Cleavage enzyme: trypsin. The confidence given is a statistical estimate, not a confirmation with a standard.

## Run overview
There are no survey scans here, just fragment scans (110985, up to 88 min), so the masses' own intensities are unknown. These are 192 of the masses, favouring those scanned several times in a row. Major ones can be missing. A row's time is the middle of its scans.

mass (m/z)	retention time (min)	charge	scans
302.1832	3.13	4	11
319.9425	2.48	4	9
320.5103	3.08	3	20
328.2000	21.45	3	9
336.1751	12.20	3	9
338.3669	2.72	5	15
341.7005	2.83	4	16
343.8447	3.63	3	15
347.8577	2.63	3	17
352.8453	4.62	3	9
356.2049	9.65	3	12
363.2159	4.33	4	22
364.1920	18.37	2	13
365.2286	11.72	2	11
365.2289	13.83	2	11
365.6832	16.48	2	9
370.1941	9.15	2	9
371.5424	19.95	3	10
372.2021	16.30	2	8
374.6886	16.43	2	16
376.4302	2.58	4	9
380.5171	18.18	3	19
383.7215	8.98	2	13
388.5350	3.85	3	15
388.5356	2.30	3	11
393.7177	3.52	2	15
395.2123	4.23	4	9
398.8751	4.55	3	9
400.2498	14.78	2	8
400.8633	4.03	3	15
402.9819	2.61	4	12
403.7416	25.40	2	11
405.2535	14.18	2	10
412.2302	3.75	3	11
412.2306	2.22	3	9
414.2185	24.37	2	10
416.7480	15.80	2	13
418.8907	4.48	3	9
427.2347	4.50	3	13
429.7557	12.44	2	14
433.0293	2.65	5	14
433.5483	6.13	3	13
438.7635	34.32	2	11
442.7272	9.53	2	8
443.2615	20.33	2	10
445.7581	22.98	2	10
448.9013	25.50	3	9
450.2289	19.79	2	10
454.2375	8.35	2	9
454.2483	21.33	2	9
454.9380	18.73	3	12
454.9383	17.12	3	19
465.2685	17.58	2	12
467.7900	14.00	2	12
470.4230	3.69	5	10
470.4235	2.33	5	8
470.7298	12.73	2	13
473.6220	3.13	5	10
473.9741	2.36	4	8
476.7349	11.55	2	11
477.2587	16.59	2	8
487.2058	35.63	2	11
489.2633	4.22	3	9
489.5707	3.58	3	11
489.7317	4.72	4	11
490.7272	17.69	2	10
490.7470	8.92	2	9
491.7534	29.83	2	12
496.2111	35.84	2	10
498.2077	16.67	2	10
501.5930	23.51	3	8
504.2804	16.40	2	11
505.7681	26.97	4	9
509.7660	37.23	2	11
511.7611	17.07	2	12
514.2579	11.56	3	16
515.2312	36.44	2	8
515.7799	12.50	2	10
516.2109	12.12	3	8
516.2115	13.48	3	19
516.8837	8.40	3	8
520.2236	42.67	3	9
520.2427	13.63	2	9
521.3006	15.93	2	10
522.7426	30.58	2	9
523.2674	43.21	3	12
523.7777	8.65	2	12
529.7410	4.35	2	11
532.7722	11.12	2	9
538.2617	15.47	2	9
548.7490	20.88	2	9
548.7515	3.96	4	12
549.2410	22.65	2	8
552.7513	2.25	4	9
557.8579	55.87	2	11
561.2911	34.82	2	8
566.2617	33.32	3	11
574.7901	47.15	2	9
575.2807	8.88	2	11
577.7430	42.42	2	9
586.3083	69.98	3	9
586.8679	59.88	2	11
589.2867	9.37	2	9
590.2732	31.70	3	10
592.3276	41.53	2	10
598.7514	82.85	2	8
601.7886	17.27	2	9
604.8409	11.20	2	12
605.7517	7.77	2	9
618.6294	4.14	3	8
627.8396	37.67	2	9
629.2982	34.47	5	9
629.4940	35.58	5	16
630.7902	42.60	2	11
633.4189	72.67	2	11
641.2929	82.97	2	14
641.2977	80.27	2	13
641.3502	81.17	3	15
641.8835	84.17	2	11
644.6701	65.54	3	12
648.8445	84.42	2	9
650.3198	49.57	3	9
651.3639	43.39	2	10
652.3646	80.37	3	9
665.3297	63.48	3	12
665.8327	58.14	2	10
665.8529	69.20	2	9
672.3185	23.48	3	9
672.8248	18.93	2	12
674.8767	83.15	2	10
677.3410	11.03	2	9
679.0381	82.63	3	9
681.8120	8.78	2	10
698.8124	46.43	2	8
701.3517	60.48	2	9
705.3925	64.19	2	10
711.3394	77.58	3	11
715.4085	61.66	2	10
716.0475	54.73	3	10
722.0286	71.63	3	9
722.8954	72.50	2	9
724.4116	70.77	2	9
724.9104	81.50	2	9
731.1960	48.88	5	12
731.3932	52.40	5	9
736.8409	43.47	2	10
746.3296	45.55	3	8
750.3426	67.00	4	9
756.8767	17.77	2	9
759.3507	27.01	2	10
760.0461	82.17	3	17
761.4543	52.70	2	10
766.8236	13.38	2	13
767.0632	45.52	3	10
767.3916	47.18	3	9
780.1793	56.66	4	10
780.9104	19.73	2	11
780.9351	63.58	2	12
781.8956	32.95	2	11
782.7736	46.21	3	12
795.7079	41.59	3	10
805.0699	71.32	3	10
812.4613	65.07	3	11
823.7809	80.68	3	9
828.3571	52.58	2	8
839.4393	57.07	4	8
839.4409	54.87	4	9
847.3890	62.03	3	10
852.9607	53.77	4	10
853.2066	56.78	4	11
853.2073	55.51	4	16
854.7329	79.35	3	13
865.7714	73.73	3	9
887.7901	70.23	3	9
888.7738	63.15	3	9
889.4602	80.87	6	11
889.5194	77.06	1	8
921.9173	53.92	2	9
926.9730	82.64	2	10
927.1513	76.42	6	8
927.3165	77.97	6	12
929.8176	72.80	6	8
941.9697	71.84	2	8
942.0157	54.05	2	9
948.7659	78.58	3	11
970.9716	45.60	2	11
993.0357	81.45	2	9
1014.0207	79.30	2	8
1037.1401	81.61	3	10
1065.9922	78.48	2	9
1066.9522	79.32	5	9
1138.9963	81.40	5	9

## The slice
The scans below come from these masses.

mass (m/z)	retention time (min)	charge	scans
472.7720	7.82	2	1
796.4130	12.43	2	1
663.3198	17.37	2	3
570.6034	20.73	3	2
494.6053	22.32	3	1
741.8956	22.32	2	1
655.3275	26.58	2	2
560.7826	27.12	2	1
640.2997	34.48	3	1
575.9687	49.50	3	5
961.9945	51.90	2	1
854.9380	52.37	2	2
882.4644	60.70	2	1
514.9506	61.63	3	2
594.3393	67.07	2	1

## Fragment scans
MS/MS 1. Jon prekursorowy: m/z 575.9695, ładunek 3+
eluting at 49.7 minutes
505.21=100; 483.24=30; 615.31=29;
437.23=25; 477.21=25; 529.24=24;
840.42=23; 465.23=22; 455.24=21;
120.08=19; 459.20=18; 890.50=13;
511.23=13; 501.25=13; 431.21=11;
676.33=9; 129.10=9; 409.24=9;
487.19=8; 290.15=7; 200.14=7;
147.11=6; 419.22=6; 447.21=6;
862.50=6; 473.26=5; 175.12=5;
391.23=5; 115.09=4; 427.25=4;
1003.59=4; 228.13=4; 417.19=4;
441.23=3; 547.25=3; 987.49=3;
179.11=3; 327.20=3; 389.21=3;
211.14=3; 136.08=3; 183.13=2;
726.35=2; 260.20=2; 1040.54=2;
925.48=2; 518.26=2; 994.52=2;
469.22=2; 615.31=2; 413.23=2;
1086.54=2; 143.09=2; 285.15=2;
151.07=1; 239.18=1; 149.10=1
Proposed peptide: NLVQNGLFPQPLDDR
Conf.: firm
Runners-up: none close
Annotated peaks: 120.08 -> imm F, 175.12 -> y1, 200.14 -> a2, 228.13 -> b2, 290.15 -> y2, 327.20 -> b3, 518.26 -> y4, 615.31 -> y5, 726.35 -> y6-NH3, 840.42 -> y7, 987.49 -> y8

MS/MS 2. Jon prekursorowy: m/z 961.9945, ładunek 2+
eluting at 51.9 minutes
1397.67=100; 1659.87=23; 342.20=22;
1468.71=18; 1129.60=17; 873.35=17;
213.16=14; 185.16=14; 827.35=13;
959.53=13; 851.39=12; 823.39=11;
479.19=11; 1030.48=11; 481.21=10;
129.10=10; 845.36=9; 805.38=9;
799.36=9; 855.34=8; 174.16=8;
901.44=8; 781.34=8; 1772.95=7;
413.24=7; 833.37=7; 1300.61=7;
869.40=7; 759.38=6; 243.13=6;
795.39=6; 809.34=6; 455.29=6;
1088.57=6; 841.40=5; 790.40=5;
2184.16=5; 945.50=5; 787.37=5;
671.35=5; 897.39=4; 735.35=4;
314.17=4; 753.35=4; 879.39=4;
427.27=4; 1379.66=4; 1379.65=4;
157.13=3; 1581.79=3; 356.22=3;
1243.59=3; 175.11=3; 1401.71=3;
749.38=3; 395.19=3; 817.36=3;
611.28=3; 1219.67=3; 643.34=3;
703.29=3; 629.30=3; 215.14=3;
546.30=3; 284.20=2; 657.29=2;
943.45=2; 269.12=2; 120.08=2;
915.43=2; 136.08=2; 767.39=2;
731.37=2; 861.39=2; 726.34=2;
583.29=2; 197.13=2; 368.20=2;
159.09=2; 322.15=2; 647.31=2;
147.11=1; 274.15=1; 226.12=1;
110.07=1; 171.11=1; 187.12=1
Proposed peptide: VIEIAPGNVETEFSYVR
Conf.: firm
Runners-up: none close
Annotated peaks: 120.08 -> imm F, 136.08 -> imm Y, 213.16 -> b2, 226.12 -> int(APG), 269.12 -> int(PGN), 314.17 -> int(EIA), 342.20 -> b3, 356.22 -> int(IEI), 455.29 -> b4, 671.35 -> y5, 726.34 -> y13-NH3++, 901.44 -> y7, 1030.48 -> y8, 1243.59 -> y10, 1300.61 -> y11, 1379.66 -> y12-H2O, 1397.67 -> y12, 1468.71 -> y13, 1581.79 -> y14

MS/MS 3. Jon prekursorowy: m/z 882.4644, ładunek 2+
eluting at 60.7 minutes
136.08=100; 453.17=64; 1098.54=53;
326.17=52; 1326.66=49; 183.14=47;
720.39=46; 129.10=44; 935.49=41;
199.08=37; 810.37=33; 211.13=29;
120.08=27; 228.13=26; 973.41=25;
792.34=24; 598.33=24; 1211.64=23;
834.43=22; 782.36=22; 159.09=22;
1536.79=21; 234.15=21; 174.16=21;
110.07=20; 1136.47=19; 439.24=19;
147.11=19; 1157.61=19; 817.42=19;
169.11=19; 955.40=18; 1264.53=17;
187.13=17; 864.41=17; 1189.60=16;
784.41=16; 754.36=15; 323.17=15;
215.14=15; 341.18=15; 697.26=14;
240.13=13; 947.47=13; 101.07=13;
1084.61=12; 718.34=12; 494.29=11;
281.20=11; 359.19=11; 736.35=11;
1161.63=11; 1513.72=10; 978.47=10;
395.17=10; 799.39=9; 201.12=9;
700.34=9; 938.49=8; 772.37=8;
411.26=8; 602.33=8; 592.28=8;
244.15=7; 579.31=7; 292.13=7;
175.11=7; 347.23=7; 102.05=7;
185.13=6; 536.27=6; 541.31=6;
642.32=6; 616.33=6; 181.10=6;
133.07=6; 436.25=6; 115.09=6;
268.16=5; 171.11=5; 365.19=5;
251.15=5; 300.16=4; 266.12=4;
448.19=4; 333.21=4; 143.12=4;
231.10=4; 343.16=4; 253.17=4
Proposed peptide: INPLDLYTNPEFLSK
Conf.: firm
Runners-up: none close
Annotated peaks: 120.08 -> imm F, 129.10 -> y1-H2O, 136.08 -> imm Y, 147.11 -> y1, 228.13 -> b2, 234.15 -> y2, 326.17 -> int(PLD), 347.23 -> y3, 494.29 -> y4, 536.27 -> b5-NH3, 720.39 -> y6, 817.42 -> y7-NH3, 834.43 -> y7, 935.49 -> y8, 1098.54 -> y9, 1211.64 -> y10, 1326.66 -> y11, 1536.79 -> y13

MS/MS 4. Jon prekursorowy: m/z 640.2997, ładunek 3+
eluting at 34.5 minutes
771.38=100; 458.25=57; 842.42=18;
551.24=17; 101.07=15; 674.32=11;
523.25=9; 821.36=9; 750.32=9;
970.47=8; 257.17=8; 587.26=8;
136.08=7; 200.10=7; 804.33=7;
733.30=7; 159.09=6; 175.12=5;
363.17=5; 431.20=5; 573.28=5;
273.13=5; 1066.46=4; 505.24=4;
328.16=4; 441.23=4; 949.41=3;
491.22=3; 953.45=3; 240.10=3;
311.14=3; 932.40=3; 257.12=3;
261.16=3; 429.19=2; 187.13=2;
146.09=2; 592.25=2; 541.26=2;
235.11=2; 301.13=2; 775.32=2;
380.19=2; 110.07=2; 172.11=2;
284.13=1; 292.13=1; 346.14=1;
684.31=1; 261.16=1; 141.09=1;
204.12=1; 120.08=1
Proposed peptide: ASNWQYAQQAPTDPWR
Conf.: firm
Runners-up: none close
Annotated peaks: 101.07 -> imm Q, 136.08 -> imm Y, 172.11 -> int(AQ-CO), 175.12 -> y1, 200.10 -> int(AQ), 235.11 -> int(YA), 257.12 -> int(QQ), 292.13 -> int(QY), 301.13 -> int(NW), 328.16 -> int(AQQ), 363.17 -> int(QYA), 429.19 -> int(NWQ), 441.23 -> y3-NH3, 458.25 -> y3, 491.22 -> int(QYAQ), 541.26 -> y9-NH3++, 573.28 -> y4, 587.26 -> b5, 592.25 -> int(NWQY), 674.32 -> y5, 733.30 -> b6-NH3, 750.32 -> b6, 771.38 -> y6, 804.33 -> b7-NH3, 821.36 -> b7, 842.42 -> y7, 949.41 -> b8, 953.45 -> y8-NH3, 970.47 -> y8

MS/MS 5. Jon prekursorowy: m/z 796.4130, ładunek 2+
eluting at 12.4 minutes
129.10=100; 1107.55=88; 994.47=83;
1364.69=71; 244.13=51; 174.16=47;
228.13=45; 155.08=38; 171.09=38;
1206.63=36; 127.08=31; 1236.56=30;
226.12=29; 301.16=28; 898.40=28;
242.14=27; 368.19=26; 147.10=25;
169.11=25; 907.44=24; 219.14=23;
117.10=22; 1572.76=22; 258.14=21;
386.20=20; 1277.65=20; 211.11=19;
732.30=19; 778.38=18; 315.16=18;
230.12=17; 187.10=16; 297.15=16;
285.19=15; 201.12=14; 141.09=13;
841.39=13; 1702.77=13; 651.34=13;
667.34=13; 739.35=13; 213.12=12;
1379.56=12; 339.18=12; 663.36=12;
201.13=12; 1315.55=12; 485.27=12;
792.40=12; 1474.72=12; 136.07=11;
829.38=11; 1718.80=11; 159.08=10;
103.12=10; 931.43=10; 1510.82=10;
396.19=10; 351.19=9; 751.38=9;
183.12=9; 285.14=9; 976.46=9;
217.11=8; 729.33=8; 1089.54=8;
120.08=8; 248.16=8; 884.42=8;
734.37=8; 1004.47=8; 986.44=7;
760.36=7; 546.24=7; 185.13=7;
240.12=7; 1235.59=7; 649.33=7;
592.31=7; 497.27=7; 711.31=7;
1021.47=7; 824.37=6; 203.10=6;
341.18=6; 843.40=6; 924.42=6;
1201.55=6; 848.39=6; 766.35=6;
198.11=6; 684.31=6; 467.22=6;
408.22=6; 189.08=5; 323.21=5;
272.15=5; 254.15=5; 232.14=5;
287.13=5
Proposed peptide: VQSAVISDENSTITK
Conf.: firm
Runners-up: none close
Annotated peaks: 129.10 -> y1-H2O, 211.11 -> b2-NH3, 228.13 -> b2, 248.16 -> y2, 287.13 -> int(QSA), 315.16 -> b3, 368.19 -> b4-H2O, 386.20 -> b4, 485.27 -> b5, 663.36 -> y6, 792.40 -> y7, 907.44 -> y8, 976.46 -> y9-H2O, 994.47 -> y9, 1089.54 -> y10-H2O, 1107.55 -> y10, 1206.63 -> y11, 1277.65 -> y12, 1364.69 -> y13, 1474.72 -> y14-H2O

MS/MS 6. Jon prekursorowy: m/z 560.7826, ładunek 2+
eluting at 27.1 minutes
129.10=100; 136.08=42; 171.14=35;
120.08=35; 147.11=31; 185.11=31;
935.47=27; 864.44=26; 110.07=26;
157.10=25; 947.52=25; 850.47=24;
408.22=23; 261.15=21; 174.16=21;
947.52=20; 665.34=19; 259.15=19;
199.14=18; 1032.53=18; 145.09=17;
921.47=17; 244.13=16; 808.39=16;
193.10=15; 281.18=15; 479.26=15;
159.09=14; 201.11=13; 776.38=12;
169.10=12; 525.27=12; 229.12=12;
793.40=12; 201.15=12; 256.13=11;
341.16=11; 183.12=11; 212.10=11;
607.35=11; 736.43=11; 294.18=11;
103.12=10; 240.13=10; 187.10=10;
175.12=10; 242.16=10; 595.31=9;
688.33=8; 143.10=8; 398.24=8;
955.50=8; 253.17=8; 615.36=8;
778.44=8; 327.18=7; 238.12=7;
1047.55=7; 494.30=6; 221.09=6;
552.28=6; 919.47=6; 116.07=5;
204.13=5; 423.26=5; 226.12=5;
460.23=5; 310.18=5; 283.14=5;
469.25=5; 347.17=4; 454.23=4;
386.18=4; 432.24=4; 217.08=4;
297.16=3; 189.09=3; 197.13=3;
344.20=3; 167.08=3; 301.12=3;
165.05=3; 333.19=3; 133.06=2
Proposed peptide: SPAAQWAFGGK isolated at M+1
Conf.: firm
Runners-up: none close
Annotated peaks: 120.08 -> imm F, 129.10 -> y1-H2O, 157.10 -> a2, 159.09 -> imm W, 167.08 -> b2-H2O, 204.13 -> y2, 238.12 -> b3-H2O, 240.13 -> y5++, 244.13 -> y3-NH3, 256.13 -> b3, 261.15 -> y3, 386.18 -> int(AQW), 408.22 -> y4, 479.26 -> y5, 665.34 -> y6, 776.38 -> y7-NH3, 793.40 -> y7, 864.44 -> y8, 935.47 -> y9, 1032.53 -> y10

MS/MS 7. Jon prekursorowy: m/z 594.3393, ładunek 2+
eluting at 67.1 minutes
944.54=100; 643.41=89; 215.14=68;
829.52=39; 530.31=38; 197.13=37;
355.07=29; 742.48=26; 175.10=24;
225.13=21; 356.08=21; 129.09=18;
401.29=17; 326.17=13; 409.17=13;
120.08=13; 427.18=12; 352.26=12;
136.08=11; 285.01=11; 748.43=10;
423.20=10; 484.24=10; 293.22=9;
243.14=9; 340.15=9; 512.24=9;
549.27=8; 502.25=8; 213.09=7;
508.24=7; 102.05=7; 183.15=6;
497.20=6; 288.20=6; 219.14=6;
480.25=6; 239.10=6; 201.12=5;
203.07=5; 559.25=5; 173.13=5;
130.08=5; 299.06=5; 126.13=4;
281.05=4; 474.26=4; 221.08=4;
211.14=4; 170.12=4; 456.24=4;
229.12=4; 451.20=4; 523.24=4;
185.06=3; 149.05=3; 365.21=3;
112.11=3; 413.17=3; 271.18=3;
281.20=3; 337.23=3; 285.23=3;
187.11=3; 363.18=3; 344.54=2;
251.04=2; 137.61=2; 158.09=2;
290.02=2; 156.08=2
Proposed peptide: EIDSVLELLR isolated at M+1
Conf.: firm
Runners-up: none close
Annotated peaks: 102.05 -> a1, 158.09 -> y1-NH3, 185.06 -> int(DS-H2O), 187.11 -> int(SV), 201.12 -> int(ID-CO), 203.07 -> int(DS), 215.14 -> a2, 229.12 -> int(ID), 243.14 -> b2, 271.18 -> y2-NH3, 288.20 -> y2, 340.15 -> b3-H2O, 401.29 -> y3, 427.18 -> b4-H2O, 643.41 -> y5, 742.48 -> y6, 829.52 -> y7, 944.54 -> y8

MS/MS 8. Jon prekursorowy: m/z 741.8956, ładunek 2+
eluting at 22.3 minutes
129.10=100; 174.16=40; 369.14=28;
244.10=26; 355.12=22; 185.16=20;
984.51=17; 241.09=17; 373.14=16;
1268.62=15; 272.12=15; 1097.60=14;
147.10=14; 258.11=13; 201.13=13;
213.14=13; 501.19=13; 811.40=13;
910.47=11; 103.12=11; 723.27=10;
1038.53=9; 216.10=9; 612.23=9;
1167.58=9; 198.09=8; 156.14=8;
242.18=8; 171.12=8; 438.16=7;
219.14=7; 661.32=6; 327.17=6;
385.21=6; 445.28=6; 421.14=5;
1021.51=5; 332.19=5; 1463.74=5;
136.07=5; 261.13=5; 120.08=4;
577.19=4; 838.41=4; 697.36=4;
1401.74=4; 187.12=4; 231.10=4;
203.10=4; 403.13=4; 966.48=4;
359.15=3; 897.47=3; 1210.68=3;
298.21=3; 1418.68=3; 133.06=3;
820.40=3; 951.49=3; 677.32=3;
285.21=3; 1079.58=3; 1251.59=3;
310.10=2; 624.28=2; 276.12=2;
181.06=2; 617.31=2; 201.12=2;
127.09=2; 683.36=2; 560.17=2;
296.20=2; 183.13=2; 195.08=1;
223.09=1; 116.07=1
Proposed peptide: GDVIISNDGHTILK isolated at M+1
Conf.: tentative
Runners-up: none close
Annotated peaks: 272.12 -> b3, 385.21 -> b4, 897.47 -> y8, 984.51 -> y9, 1079.58 -> y10-H2O, 1097.60 -> y10, 1210.68 -> y11

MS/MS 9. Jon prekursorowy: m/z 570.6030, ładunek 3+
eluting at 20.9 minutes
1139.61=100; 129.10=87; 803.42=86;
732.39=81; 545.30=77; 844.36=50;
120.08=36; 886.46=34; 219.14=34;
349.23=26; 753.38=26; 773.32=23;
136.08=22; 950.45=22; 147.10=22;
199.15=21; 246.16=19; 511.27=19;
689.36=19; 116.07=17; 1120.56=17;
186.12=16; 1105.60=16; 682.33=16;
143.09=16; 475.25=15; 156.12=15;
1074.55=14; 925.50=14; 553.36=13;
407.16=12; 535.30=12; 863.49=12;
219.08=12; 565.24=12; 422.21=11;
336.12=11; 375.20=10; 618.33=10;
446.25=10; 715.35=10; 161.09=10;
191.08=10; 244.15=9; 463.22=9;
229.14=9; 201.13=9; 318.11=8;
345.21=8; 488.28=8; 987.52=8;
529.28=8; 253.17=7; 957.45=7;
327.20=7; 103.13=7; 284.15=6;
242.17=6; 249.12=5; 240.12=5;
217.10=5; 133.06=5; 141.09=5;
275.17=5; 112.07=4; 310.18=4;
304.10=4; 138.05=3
Proposed peptide: AGAHTDYGALAM[+15.9949]LM[+15.9949]QK
Conf.: good
Runners-up: none close
Annotated peaks: 136.08 -> imm Y, 275.17 -> y2, 422.21 -> y3, 535.30 -> y4, 618.33 -> y5-CH4SO, 682.33 -> y5, 689.36 -> y6-CH4SO, 753.38 -> y6, 773.32 -> b8, 844.36 -> b9, 957.45 -> b10

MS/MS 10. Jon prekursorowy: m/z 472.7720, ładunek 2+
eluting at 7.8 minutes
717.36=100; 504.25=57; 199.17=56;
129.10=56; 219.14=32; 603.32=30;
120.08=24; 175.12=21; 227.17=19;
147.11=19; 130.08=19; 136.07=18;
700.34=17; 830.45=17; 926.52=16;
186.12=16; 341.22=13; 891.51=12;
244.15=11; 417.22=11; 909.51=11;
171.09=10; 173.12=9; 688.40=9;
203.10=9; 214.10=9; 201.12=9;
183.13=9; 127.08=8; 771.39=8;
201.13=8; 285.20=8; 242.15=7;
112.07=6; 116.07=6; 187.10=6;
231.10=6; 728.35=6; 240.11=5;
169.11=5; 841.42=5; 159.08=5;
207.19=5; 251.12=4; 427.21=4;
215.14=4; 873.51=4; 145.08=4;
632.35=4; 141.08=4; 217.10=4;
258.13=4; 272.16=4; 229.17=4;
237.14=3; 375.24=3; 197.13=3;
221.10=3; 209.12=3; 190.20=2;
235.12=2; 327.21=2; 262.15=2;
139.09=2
Proposed peptide: LLNVSGNAR isolated at M+1
Conf.: firm
Runners-up: none close
Annotated peaks: 175.12 -> y1, 341.22 -> b3, 417.22 -> y4, 504.25 -> y5, 603.32 -> y6, 700.34 -> y7-NH3, 717.36 -> y7, 830.45 -> y8

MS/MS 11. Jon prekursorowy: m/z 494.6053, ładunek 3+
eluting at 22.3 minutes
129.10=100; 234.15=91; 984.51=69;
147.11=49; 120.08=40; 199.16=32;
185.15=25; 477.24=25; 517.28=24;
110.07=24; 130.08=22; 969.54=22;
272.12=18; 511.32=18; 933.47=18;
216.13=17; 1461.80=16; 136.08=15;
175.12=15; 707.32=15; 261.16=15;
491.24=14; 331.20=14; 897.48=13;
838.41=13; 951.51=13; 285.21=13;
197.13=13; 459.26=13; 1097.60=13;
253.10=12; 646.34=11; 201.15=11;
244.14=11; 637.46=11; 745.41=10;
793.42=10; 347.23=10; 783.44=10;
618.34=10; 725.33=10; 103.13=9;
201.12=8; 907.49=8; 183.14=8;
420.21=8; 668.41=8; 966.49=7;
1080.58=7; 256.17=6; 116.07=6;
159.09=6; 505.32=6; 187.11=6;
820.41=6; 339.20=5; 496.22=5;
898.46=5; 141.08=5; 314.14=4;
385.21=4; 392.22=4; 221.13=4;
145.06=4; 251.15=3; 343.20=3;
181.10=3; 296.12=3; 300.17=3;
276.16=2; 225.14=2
Proposed peptide: GDVIISNDGHTILK
Conf.: firm
Runners-up: none close
Annotated peaks: 110.07 -> imm H, 145.06 -> a2, 147.11 -> y1, 272.12 -> b3, 385.21 -> b4, 392.22 -> y7++, 668.41 -> y6, 783.44 -> y7, 897.48 -> y8, 966.49 -> y9-H2O, 984.51 -> y9, 1080.58 -> y10-NH3, 1097.60 -> y10

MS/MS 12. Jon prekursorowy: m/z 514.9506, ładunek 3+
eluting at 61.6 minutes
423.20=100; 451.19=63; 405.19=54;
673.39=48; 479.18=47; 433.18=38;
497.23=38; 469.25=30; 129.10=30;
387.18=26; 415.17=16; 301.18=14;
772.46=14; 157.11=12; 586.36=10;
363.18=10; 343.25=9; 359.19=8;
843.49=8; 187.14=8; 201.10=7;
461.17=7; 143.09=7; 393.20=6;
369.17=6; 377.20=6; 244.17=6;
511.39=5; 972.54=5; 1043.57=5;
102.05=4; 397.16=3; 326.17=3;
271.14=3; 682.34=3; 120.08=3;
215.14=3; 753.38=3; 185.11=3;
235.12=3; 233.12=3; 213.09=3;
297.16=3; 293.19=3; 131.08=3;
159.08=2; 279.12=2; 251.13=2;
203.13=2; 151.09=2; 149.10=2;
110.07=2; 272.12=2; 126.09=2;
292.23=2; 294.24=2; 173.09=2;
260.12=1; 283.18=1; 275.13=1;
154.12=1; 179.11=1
Proposed peptide: GVETLAEAVSATLGPK
Conf.: firm
Runners-up: none close
Annotated peaks: 102.05 -> imm E, 129.10 -> a2, 244.17 -> y2, 260.12 -> int(SAT), 272.12 -> int(AEA), 283.18 -> y3-H2O, 586.36 -> y6, 673.39 -> y7, 682.34 -> b7-H2O, 753.38 -> b8-H2O, 772.46 -> y8, 843.49 -> y9, 972.54 -> y10, 1043.57 -> y11

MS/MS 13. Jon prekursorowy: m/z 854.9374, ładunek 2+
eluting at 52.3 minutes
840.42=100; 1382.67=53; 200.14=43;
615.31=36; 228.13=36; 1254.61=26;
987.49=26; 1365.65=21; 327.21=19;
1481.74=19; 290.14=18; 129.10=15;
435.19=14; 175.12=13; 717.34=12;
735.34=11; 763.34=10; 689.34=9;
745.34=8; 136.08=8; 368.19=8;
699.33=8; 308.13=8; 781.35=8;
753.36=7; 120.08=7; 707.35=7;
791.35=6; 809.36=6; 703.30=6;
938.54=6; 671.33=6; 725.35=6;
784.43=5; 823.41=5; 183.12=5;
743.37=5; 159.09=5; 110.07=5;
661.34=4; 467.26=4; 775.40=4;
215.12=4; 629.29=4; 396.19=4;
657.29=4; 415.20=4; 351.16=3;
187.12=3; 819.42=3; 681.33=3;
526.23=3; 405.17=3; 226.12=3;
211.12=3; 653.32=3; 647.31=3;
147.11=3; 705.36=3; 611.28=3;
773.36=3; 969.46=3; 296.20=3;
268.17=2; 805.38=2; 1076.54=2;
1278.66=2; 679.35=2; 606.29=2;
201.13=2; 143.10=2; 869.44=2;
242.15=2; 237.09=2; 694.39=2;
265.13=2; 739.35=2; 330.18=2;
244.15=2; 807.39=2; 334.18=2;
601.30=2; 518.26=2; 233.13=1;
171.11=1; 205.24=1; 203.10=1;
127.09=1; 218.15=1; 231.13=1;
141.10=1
Compared with scan 1, this peptide measures about 17.03 Da lighter. Recurring here: that scan's b2, b3, y1, y2, y4, y5, y7 and y8.
Proposed peptide: NLVQN[-17.0265]GLFPQPLDDR
Conf.: fair
Runners-up: none close
Annotated peaks: 120.08 -> imm F, 171.11 -> int(GL), 175.12 -> y1, 200.14 -> a2, 226.12 -> int(PQ), 228.13 -> b2, 290.14 -> y2, 327.21 -> b3, 396.19 -> int(QN[-17.0265]GL), 415.20 -> int(N[-17.0265]GLF), 518.26 -> y4, 615.31 -> y5, 705.36 -> b7-NH3, 725.35 -> y6-H2O, 743.37 -> y6, 840.42 -> y7, 987.49 -> y8, 1076.54 -> b10-H2O, 1254.61 -> y11, 1365.65 -> y12-NH3, 1382.67 -> y12, 1481.74 -> y13

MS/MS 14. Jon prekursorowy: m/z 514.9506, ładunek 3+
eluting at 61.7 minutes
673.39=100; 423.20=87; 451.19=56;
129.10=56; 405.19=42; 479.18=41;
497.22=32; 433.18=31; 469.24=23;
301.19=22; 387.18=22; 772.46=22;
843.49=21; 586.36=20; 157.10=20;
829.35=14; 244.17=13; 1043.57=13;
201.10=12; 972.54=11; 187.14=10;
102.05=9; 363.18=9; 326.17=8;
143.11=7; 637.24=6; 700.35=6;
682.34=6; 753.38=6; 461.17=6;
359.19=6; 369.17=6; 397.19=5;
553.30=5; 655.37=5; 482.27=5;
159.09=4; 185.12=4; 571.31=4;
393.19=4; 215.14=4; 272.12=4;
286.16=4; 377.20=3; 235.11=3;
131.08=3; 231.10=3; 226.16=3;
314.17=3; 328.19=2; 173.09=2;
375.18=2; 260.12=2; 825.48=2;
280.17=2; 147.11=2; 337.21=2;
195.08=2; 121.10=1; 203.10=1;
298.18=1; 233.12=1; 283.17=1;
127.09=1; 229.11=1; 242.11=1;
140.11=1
The same precursor as scan 12 and at about the same time. The peaks in common include that scan's y2, y6, y7, y8, y9, y10 and y11.
Proposed peptide: GVETLAEAVSATLGPK
Conf.: firm
Runners-up: none close
Annotated peaks: 102.05 -> imm E, 129.10 -> a2, 147.11 -> y1, 173.09 -> int(AT), 203.10 -> int(ET-CO), 215.14 -> int(TL), 226.16 -> y2-H2O, 231.10 -> int(ET), 242.11 -> int(SAT-H2O), 244.17 -> y2, 260.12 -> int(SAT), 272.12 -> int(AEA), 283.17 -> y3-H2O, 301.19 -> y3, 314.17 -> int(LAE), 328.19 -> y7-H2O++, 482.27 -> b5-H2O, 553.30 -> b6-H2O, 571.31 -> b6, 586.36 -> y6, 673.39 -> y7, 682.34 -> b7-H2O, 700.35 -> b7, 753.38 -> b8-H2O, 772.46 -> y8, 825.48 -> y9-H2O, 843.49 -> y9, 972.54 -> y10, 1043.57 -> y11

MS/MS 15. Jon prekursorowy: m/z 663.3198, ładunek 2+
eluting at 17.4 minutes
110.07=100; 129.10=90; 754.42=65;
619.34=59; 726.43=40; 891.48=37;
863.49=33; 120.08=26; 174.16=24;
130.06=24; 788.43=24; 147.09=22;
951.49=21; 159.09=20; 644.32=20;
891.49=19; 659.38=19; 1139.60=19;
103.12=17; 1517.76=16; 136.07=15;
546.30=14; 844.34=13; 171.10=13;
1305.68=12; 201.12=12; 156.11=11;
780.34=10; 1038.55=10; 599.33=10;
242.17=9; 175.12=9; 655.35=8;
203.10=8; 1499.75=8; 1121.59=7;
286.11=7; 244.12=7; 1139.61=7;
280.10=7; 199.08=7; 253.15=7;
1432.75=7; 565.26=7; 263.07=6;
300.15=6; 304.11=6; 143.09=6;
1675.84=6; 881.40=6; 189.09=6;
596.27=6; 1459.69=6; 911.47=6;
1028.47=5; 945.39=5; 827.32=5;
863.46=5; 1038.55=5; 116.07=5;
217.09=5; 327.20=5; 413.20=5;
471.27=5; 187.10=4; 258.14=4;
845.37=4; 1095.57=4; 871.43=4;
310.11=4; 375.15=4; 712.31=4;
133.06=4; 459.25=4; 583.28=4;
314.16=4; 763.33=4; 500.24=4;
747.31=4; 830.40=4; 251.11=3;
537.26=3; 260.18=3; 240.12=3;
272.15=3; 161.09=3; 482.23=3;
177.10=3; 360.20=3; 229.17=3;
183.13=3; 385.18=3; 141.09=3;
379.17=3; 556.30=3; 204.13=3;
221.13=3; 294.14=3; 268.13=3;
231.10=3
Proposed peptide: STDAYELSVANR
Conf.: good
Runners-up: none close
Annotated peaks: 136.07 -> imm Y, 161.09 -> a2, 189.09 -> b2, 304.11 -> b3, 360.20 -> y3, 375.15 -> b4, 546.30 -> y5, 659.38 -> y6, 780.34 -> b7, 788.43 -> y7, 951.49 -> y8

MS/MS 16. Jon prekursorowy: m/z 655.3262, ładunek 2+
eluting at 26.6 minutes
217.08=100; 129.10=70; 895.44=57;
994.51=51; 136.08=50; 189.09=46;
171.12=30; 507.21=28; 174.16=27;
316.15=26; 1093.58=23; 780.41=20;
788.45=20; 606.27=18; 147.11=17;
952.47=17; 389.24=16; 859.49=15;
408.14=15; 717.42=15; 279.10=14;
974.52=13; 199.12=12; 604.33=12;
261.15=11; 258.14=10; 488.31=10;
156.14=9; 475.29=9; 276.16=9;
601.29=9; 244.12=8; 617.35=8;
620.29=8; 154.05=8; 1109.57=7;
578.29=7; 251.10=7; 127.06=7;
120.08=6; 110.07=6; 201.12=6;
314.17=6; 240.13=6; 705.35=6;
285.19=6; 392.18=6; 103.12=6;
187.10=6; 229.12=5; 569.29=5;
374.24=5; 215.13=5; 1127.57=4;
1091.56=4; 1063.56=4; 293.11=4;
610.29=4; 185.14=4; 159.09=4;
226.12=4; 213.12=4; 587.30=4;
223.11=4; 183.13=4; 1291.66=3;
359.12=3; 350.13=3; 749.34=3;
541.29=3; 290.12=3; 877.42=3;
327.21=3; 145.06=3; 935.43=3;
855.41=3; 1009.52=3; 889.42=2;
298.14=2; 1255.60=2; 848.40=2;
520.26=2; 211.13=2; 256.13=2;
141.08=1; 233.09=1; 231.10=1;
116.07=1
Proposed peptide: SEVVDYEVIEK
Conf.: good
Runners-up: none close
Annotated peaks: 129.10 -> y1-H2O, 136.08 -> imm Y, 189.09 -> a2, 217.08 -> b2, 251.10 -> int(DY-CO), 276.16 -> y2, 279.10 -> int(DY), 293.11 -> int(YE), 298.14 -> b3-H2O, 314.17 -> int(VVD), 316.15 -> b3, 389.24 -> y3, 392.18 -> int(YEV), 408.14 -> int(DYE), 488.31 -> y4, 507.21 -> int(VDYE), 617.35 -> y5, 780.41 -> y6, 877.42 -> y7-H2O, 895.44 -> y7, 994.51 -> y8, 1093.58 -> y9

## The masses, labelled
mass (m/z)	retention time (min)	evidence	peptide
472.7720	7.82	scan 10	LLNVSGNAR isolated at M+1
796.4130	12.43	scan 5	VQSAVISDENSTITK
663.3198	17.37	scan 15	STDAYELSVANR
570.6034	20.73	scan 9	AGAHTDYGALAM[+15.9949]LM[+15.9949]QK
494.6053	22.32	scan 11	GDVIISNDGHTILK
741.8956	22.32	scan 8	GDVIISNDGHTILK isolated at M+1 (uncertain)
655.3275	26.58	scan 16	SEVVDYEVIEK
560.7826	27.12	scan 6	SPAAQWAFGGK isolated at M+1
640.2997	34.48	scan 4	ASNWQYAQQAPTDPWR
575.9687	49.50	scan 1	NLVQNGLFPQPLDDR
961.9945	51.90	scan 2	VIEIAPGNVETEFSYVR
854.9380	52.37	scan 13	NLVQN[-17.0265]GLFPQPLDDR (uncertain)
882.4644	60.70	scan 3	INPLDLYTNPEFLSK
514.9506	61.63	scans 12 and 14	GVETLAEAVSATLGPK
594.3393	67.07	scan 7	EIDSVLELLR isolated at M+1